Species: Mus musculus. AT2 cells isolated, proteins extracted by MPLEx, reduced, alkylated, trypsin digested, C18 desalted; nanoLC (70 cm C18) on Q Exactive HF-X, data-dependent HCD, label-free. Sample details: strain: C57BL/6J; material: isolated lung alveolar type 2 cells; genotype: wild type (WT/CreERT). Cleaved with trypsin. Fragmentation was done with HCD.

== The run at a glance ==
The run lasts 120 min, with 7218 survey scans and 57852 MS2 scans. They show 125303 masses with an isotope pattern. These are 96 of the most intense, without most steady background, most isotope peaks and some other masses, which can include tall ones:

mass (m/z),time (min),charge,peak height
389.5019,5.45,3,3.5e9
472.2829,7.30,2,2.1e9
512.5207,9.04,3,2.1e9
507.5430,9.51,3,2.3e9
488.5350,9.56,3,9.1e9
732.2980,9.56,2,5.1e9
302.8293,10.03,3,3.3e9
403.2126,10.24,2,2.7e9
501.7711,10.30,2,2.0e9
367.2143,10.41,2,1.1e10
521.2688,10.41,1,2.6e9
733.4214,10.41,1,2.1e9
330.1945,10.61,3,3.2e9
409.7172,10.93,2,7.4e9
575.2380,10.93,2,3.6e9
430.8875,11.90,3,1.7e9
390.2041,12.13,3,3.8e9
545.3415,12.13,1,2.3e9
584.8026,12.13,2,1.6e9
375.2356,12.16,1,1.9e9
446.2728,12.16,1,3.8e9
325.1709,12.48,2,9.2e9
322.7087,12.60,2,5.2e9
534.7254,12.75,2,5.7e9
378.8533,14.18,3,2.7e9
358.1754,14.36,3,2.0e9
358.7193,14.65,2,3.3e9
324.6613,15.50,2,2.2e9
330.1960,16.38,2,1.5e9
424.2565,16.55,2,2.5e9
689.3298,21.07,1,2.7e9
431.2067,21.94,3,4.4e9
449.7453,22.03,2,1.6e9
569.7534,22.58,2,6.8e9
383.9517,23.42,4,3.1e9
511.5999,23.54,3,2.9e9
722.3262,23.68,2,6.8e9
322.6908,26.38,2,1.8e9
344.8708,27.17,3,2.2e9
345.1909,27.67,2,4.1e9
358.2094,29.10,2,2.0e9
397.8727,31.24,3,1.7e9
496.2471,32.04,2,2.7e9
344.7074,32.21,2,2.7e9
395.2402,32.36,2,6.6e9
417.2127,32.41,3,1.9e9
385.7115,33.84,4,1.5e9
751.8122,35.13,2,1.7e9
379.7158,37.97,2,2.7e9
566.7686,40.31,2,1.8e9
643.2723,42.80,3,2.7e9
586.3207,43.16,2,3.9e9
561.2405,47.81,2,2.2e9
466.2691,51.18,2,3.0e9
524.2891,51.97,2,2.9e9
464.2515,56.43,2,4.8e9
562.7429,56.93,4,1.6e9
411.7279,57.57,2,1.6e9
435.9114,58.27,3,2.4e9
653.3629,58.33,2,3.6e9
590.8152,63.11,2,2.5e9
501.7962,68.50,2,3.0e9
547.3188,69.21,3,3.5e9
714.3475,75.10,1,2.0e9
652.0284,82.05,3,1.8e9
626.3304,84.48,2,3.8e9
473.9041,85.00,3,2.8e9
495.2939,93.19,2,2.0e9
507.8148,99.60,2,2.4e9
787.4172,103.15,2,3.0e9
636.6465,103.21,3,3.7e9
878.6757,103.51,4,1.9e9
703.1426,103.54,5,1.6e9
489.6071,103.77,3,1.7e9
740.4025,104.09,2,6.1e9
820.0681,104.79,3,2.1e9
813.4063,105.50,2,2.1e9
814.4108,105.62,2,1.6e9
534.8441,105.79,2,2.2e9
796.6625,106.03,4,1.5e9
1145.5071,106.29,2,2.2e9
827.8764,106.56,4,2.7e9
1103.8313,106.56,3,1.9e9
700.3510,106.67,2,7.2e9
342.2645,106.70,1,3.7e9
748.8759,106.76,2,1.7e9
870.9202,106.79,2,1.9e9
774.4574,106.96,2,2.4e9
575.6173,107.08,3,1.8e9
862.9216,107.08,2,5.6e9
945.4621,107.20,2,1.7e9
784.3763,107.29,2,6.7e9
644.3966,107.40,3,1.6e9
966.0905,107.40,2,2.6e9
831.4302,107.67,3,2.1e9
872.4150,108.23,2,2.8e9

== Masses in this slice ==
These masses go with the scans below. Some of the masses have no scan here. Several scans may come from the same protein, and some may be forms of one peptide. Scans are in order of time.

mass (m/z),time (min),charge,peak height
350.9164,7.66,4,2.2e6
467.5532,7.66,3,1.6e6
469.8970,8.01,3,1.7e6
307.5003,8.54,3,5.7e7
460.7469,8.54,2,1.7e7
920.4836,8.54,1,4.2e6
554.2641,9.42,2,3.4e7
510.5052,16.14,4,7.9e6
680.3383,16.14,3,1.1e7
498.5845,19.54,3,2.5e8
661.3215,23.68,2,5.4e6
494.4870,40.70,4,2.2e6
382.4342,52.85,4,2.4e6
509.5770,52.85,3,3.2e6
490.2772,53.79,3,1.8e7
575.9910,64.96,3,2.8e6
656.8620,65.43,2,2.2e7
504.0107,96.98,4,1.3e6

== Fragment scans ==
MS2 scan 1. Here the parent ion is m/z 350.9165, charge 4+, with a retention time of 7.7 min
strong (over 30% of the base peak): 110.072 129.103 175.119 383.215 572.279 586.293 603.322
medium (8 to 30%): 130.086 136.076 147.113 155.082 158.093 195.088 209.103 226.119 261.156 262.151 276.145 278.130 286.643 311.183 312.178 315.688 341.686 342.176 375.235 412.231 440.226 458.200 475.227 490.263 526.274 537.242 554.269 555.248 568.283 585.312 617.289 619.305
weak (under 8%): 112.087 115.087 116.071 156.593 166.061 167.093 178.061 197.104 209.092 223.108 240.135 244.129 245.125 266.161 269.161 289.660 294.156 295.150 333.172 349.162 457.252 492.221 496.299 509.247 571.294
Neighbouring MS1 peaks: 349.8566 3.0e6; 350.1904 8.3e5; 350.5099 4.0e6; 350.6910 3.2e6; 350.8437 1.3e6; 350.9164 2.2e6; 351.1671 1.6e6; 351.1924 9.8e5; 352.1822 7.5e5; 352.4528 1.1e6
Matched peaks:
* 175.119 = y1 +R
* 262.151 = y2 +S
* 375.235 = y3 +I
* 490.263 = y4 +D
* 619.305 = y5 +E
* 572.279 = y10^2+
* 158.093 = y1-NH3
* 245.125 = y2-NH3
* 110.072 = H immonium
* 112.087 = R-NH3 immonium
Candidates:
1) EAGHGSDKEDISR (99%)

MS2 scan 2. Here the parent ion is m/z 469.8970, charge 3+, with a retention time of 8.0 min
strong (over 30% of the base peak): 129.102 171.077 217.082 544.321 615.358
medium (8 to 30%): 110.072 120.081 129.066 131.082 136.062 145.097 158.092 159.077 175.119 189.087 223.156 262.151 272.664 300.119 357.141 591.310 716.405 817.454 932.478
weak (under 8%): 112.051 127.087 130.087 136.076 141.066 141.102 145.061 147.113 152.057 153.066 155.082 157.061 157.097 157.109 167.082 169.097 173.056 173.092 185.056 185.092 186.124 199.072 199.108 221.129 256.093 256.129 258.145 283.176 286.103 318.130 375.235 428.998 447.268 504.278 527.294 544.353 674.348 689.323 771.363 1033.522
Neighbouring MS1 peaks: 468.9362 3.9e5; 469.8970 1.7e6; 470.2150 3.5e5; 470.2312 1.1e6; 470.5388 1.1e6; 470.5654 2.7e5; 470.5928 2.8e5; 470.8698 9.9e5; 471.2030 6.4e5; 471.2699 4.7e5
Matched peaks:
* 175.119 = y1 +R
* 262.151 = y2 +S
* 447.268 = y3 +K[Carbamidomethyl]
* 544.321 = y4 +P
* 272.664 = y4^2+
* 615.358 = y5 +A
* 716.405 = y6 +T
* 817.454 = y7 +T
* 932.478 = y8 +D
* 1033.522 = y9 +T
* 217.082 = b2 +TD
* 157.109 = y1-H2O
* 158.092 = y1-NH3
* 527.294 = y4-NH3
* 199.072 = b2-H2O
* 286.103 = b3-H2O
* 357.141 = b4-H2O
* 189.087 = a2
* 131.082 = int(SA-CO)
* 141.066 = int(SA-H2O)
* 141.102 = int(AP-CO)
* 145.097 = int(AT-CO)
* 155.082 = int(AT-H2O)
* 159.077 = int(SA)
* 169.097 = int(AP)
* 173.092 = int(AT)
* 283.176 = int(PK[Carbamidomethyl])
* 300.119 = int(TDT-H2O)
* 318.130 = int(TDT)
Candidates:
1) TDSATDTTAPK[Carbamidomethyl]SR (90%)

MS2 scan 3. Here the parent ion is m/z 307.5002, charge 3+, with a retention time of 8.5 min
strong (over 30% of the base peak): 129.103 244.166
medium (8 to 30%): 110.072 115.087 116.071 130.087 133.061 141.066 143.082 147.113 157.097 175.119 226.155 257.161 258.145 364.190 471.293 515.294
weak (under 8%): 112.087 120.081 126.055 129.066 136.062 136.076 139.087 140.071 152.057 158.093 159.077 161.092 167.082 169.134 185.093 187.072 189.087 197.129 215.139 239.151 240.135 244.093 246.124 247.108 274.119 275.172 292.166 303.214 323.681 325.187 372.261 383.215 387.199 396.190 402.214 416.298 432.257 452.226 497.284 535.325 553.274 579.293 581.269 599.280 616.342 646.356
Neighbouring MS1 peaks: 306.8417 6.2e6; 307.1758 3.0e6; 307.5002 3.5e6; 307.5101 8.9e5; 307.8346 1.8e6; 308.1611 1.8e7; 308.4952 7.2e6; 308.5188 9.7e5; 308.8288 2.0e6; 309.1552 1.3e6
Matched peaks:
* 147.113 = y1 +K
* 244.166 = y2 +P
* 372.261 = y3 +K
* 535.325 = y4 +Y
* 143.082 = b2 +AA
* 129.103 = y1-H2O
* 130.087 = y1-NH3
* 226.155 = y2-H2O
* 646.356 = y5-NH3
* 323.681 = y5-NH3^2+
* 115.087 = a2
* 136.076 = Y immonium
Candidates:
1) AADQYKPK (99%)

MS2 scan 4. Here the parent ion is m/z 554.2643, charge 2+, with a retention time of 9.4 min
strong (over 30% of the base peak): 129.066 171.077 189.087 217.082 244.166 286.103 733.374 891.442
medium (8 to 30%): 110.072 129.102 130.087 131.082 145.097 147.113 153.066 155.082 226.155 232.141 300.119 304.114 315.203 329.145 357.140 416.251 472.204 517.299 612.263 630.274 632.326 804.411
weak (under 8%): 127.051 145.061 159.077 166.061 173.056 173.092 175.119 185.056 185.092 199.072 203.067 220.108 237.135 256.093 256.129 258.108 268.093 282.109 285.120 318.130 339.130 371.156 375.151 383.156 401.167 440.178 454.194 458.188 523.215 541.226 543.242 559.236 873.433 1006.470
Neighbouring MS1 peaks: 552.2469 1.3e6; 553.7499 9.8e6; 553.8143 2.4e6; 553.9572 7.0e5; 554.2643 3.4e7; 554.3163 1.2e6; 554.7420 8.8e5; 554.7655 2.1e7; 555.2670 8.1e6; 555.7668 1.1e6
Relative to scan 2, this peptide measures about 300.16 Da lighter. The peaks in common include scan 2's b2. Moved by the same mass: scan 2's y3 to 147.113 (y1 here), y4 to 244.166 (y2 here), y5 to 315.203 (y3 here), y6 to 416.251 (y4 here), y7 to 517.299 (y5 here).
Matched peaks:
* 147.113 = y1 +K
* 244.166 = y2 +P
* 315.203 = y3 +A
* 416.251 = y4 +T
* 517.299 = y5 +T
* 632.326 = y6 +D
* 733.374 = y7 +T
* 804.411 = y8 +A
* 891.442 = y9 +S
* 1006.470 = y10 +D
* 217.082 = b2 +TD
* 304.114 = b3 +S
* 375.151 = b4 +A
* 129.102 = y1-H2O
* 130.087 = y1-NH3
* 226.155 = y2-H2O
* 873.433 = y9-H2O
* 199.072 = b2-H2O
* 286.103 = b3-H2O
* 357.140 = b4-H2O
* 458.188 = b5-H2O
* 189.087 = a2
* 131.082 = int(SA-CO)
* 145.097 = int(AT-CO)
* 155.082 = int(AT-H2O)
* 159.077 = int(SA)
* 173.092 = int(AT)
* 185.056 = int(DS-H2O)
* 203.067 = int(DS)
* 300.119 = int(TDT-H2O)
* 318.130 = int(TDT)
Candidates:
1) TDSATDTTAPK (99%)

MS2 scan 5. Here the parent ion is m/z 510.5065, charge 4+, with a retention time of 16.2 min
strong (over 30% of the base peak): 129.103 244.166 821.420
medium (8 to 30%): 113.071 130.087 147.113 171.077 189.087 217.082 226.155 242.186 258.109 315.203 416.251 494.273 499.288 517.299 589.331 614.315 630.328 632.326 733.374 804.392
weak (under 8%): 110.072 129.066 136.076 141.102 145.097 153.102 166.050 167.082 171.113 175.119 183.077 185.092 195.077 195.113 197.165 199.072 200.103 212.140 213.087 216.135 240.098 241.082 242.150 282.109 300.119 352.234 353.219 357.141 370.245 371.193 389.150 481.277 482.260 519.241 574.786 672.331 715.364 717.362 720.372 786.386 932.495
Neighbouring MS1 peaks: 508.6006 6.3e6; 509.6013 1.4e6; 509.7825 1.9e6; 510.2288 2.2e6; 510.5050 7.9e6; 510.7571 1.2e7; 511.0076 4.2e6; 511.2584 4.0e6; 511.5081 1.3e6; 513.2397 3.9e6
Relative to scan 4, the neutral mass is about 931.48 Da heavier. The peaks in common include that scan's y1, y2, y3, y4, y5, y6 and y7.
Matched peaks:
* 147.113 = y1 +K
* 244.166 = y2 +P
* 315.203 = y3 +A
* 416.251 = y4 +T
* 517.299 = y5 +T
* 632.326 = y6 +D
* 733.374 = y7 +T
* 242.186 = b2 +KL
* 370.245 = b3 +Q
* 499.288 = b4 +E
* 630.328 = b5 +M
* 717.362 = b6 +S
* 804.392 = b7 +S
* 932.495 = b8 +K
* 574.786 = b10^2+ +TD
* 129.103 = y1-H2O
* 130.087 = y1-NH3
* 226.155 = y2-H2O
* 614.315 = y6-H2O
* 715.364 = y7-H2O
* 352.234 = b3-H2O
* 353.219 = b3-NH3
* 481.277 = b4-H2O
* 482.260 = b4-NH3
* 786.386 = b7-H2O
* 189.087 = int(TD-CO)
* 199.072 = int(TD-H2O)
* 216.135 = int(SK)
* 217.082 = int(TD)
* 240.098 = int(QE-H2O)
* 242.150 = int(LQ)
* 258.109 = int(QE)
* 371.193 = int(LQE)
* 389.150 = int(QEM)
Candidates:
1) KLQEMSSKTDSATDTTAPK (99%)

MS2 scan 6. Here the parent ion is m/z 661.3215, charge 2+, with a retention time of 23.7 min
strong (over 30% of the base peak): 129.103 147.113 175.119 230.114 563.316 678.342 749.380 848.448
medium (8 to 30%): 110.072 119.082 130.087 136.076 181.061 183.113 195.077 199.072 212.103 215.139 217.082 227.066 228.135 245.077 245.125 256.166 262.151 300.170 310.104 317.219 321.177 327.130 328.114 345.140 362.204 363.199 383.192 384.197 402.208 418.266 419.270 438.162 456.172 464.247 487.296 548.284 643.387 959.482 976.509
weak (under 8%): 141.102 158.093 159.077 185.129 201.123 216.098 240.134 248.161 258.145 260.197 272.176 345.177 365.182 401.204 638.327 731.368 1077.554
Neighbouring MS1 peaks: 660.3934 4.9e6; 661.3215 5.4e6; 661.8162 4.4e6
Matched peaks:
* 175.119 = y1 +R
* 262.151 = y2 +S
* 363.199 = y3 +T
* 464.247 = y4 +T
* 563.316 = y5 +V
* 678.342 = y6 +D
* 749.380 = y7 +A
* 848.448 = y8 +V
* 976.509 = y9 +Q
* 1077.554 = y10 +T
* 245.077 = b2 +ED
* 158.093 = y1-NH3
* 245.125 = y2-NH3
* 731.368 = y7-H2O
* 959.482 = y9-NH3
* 227.066 = b2-H2O
* 328.114 = b3-H2O
* 456.172 = b4-H2O
* 217.082 = a2
* 183.113 = int(VT-H2O)
* 201.123 = int(VT)
* 212.103 = int(TQ-H2O)
* 228.135 = int(QV)
* 230.114 = int(TQ)
* 327.130 = int(DTQ-H2O)
* 345.140 = int(DTQ)
Candidates:
1) EDTQVADVTTSR (90%)

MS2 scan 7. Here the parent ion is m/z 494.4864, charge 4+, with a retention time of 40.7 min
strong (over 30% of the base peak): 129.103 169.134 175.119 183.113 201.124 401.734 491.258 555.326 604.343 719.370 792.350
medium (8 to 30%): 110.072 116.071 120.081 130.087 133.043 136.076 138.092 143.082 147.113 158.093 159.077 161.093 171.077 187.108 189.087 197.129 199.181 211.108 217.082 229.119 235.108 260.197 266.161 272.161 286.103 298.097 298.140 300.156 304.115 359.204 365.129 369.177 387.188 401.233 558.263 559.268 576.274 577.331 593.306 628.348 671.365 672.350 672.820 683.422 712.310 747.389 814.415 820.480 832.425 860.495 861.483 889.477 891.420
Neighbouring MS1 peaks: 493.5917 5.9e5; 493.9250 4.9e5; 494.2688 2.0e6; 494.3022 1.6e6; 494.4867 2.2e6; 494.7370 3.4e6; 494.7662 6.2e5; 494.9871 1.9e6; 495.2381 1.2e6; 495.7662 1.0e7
Matched peaks:
* 175.119 = y1 +R
* 359.204 = y3 +SP
* 555.326 = y5 +PV
* 683.422 = y6 +K
* 820.480 = y7 +H
* 672.820 = y11^2+
* 229.119 = b2 +EV
* 158.093 = y1-NH3
* 401.734 = y7-H2O^2+
* 211.108 = b2-H2O
* 298.140 = b3-H2O
* 201.124 = a2
* 286.103 = int(STD-H2O)
* 304.115 = int(STD)
* 365.129 = int(C[Carbamidomethyl]GF)
* 110.072 = H immonium
* 120.081 = F immonium
* 133.043 = C(cam) immonium
Candidates:
1) EVSTDVC[Carbamidomethyl]GFC[Carbamidomethyl]HKPVSPR (90%)

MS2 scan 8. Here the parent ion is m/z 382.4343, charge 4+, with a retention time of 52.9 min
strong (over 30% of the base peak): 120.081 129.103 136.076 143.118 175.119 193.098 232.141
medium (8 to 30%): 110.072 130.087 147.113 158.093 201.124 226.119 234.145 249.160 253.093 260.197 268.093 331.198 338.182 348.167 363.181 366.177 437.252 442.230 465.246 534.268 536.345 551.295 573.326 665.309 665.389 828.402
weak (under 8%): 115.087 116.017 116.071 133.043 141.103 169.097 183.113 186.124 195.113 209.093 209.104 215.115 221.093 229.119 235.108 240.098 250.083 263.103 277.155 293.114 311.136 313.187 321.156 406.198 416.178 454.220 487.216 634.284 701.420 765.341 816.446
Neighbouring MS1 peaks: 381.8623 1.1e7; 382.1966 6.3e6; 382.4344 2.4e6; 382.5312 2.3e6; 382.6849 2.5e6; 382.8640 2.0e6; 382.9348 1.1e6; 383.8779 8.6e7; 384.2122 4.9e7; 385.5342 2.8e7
Matched peaks:
* 175.119 = y1 +R
* 232.141 = y2 +G
* 363.181 = y3 +M
* 765.341 = y6 +IEC[Carbamidomethyl]
* 416.178 = b4
* 487.216 = b5 +A
* 634.284 = b6 +F
* 158.093 = y1-NH3
* 215.115 = y2-NH3
* 235.108 = b5-H2O^2+
* 120.081 = F immonium
* 133.043 = C(cam) immonium
Candidates:
1) DGKDAFKIEC[Carbamidomethyl]MGR (99%)

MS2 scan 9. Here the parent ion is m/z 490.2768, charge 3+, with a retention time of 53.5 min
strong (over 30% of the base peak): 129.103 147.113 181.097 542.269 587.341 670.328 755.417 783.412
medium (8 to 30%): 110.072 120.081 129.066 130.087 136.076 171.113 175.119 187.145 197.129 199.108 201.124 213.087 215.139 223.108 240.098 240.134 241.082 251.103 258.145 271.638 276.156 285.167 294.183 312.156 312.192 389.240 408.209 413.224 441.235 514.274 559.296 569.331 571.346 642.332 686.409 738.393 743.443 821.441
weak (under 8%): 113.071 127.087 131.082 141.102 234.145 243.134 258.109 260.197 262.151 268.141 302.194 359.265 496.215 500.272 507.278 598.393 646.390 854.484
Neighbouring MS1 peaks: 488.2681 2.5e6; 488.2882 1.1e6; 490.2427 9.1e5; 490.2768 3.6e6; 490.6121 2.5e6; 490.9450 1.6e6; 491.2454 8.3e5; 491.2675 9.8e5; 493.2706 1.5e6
Matched peaks:
* 147.113 = y1 +K
* 276.156 = y2 +E
* 389.240 = y3 +L
* 587.341 = y5 +PT
* 686.409 = y6 +V
* 285.167 = b2 +RQ
* 413.224 = b3 +Q
* 542.269 = b4 +E
* 271.638 = b4^2+
* 670.328 = b5 +Q
* 783.412 = b6 +L
* 129.103 = y1-H2O
* 130.087 = y1-NH3
* 258.145 = y2-H2O
* 569.331 = y5-H2O
* 268.141 = b2-NH3
* 514.274 = a4
* 642.332 = a5
* 755.417 = a6
* 171.113 = int(PT-CO)
* 181.097 = int(PT-H2O)
* 187.145 = int(TL-CO)
* 197.129 = int(VP)
* 199.108 = int(PT)
* 215.139 = int(TL)
* 240.098 = int(QE-H2O)
* 243.134 = int(LE)
* 258.109 = int(QE)
* 294.183 = int(PTL-H2O)
* 312.192 = int(PTL)
* 441.235 = int(PTLE)
Candidates:
1) RQQEQLVPTLEK (99%)

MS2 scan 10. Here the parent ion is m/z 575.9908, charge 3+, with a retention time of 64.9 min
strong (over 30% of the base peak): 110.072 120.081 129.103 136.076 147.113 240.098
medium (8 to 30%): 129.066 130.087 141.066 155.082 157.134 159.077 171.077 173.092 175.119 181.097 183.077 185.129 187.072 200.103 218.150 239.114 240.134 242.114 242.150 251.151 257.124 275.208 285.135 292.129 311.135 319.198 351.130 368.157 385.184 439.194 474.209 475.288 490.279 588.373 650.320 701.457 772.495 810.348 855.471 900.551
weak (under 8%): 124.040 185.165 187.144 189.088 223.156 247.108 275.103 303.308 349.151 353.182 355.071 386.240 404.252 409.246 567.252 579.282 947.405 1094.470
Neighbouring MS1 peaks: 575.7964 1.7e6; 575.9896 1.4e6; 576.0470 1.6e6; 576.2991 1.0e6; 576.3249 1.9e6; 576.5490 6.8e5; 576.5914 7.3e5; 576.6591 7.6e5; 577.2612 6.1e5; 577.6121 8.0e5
Matched peaks:
* 147.113 = y1 +K
* 275.208 = y2 +K
* 404.252 = y3 +E
* 475.288 = y4 +A
* 588.373 = y5 +I
* 701.457 = y6 +L
* 772.495 = y7 +A
* 900.551 = y8 +Q
* 129.103 = y1-H2O
* 130.087 = y1-NH3
* 386.240 = y3-H2O
* 183.077 = b2-H2O
* 311.135 = b3-H2O
* 439.194 = b4-H2O
* 567.252 = b5-H2O
* 173.092 = a2
* 385.184 = int(QQQ)
Candidates:
1) EAQQQQLQALIAEKK (99%)
Apparently also in the isolation window: GEYQGVFHC[Carbamidomethyl]AMETAK (3+, m/z 576.59): b2 187.072, y2 218.150, y3 319.198, y5 579.282, y6 650.320, y7 810.348, y8 947.405, y9 1094.470

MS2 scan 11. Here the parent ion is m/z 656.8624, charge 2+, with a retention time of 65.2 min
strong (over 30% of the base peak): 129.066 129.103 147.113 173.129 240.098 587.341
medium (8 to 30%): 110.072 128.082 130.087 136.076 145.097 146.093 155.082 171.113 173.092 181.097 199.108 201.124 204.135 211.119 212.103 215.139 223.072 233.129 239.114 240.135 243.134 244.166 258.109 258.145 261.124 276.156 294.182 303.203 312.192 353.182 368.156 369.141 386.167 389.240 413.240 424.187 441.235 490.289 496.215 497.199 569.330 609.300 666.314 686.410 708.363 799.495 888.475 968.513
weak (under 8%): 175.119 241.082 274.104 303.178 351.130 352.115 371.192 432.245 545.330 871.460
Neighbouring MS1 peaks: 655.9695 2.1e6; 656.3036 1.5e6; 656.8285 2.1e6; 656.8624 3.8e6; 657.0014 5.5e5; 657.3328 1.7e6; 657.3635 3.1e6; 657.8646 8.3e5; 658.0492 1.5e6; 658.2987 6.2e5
Against scan 9, the neutral mass is about 156.10 Da lighter. Recurring here: scan 9's y1, y2, y3, y5 and y6. Shifted by that mass: scan 9's b4 to 386.167 (b3 here).
Matched peaks:
* 147.113 = y1 +K
* 276.156 = y2 +E
* 389.240 = y3 +L
* 490.289 = y4 +T
* 587.341 = y5 +P
* 686.410 = y6 +V
* 799.495 = y7 +L
* 386.167 = b3 +QQE
* 129.103 = y1-H2O
* 130.087 = y1-NH3
* 258.145 = y2-H2O
* 569.330 = y5-H2O
* 239.114 = b2-H2O
* 240.098 = b2-NH3
* 368.156 = b3-H2O
* 369.141 = b3-NH3
* 496.215 = b4-H2O
* 497.199 = b4-NH3
* 609.300 = b5-H2O
* 708.363 = b6-H2O
* 171.113 = int(PT-CO)
* 181.097 = int(PT-H2O)
* 199.108 = int(PT)
* 215.139 = int(TL)
* 243.134 = int(LE)
* 258.109 = int(QE)
* 294.182 = int(PTL-H2O)
* 312.192 = int(PTL)
* 353.182 = int(EQL-H2O)
* 371.192 = int(EQL)
* 441.235 = int(PTLE)
Candidates:
1) QQEQLVPTLEK (98%)

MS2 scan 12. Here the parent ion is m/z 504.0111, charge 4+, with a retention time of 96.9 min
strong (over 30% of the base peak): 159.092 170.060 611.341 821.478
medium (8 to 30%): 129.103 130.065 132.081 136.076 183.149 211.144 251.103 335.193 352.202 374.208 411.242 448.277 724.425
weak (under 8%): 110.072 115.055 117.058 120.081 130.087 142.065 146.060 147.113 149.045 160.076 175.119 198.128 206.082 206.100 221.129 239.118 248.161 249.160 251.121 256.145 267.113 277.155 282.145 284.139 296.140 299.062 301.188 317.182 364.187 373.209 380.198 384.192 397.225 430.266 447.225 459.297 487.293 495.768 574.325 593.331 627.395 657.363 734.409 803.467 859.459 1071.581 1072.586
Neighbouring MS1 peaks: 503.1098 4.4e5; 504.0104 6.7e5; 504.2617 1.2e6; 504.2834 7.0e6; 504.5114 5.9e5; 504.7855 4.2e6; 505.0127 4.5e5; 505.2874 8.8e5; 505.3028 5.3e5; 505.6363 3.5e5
Matched peaks:
* 147.113 = y1 +K
* 301.188 = y3 +PG
* 627.395 = y6 +GRL
* 1071.581 = y10
* 129.103 = y1-H2O
* 130.087 = y1-NH3
* 859.459 = y16-NH3^2+
* 251.103 = a2
* 120.081 = F immonium
* 136.076 = Y immonium
* 1072.586 = y10 M+1
Candidates:
1) DYMFSGLKDETVGRLPGK (60%)
Apparently also in the isolation window: WPLYLSTK (2+, m/z 504.28): y2 248.161, b2 284.139, y3 335.193, b3 397.225, y4 448.277, y5 611.341, y6 724.425, y7 821.478

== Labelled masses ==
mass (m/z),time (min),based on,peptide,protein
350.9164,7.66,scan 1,EAGHGSDKEDISR,Atp2b4
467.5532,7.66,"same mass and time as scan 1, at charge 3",EAGHGSDKEDISR,Atp2b4
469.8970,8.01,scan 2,TDSATDTTAPK[Carbamidomethyl]SR,Fasn
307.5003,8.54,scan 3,AADQYKPK,Fasn
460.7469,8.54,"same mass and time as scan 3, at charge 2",AADQYKPK,Fasn
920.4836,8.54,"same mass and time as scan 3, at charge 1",AADQYKPK,Fasn
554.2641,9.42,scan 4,TDSATDTTAPK,Fasn
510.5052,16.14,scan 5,KLQEMSSKTDSATDTTAPK,Fasn
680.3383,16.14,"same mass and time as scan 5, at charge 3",KLQEMSSKTDSATDTTAPK,Fasn
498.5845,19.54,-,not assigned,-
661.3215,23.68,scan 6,EDTQVADVTTSR,Fasn
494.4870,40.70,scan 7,EVSTDVC[Carbamidomethyl]GFC[Carbamidomethyl]HKPVSPR,Fblim1
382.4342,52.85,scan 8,DGKDAFKIEC[Carbamidomethyl]MGR,Fblim1
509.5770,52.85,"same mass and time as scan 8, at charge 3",DGKDAFKIEC[Carbamidomethyl]MGR,Fblim1
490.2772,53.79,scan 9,RQQEQLVPTLEK,Fasn
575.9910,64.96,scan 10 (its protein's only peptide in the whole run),EAQQQQLQALIAEKK,Ift20 (rests on one peptide)
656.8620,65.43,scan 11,QQEQLVPTLEK,Fasn
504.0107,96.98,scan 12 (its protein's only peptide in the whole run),DYMFSGLKDETVGRLPGK (uncertain),"Rp2, if the peptide is right (rests on one peptide)"

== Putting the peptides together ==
- Scans 2, 3, 4, 5, 6, 9 and 11: 7 peptides of Fatty acid synthase (Fasn, P19096). These scans cover residues 1072-1083, 1106-1117, 2180-2200 and 2422-2429 of its 2504 residues.
- Scans 7 and 8: 2 peptides of Filamin-binding LIM protein 1 (Fblim1, Q71FD7). These scans cover residues 179-195 and 316-328 of its 375 residues.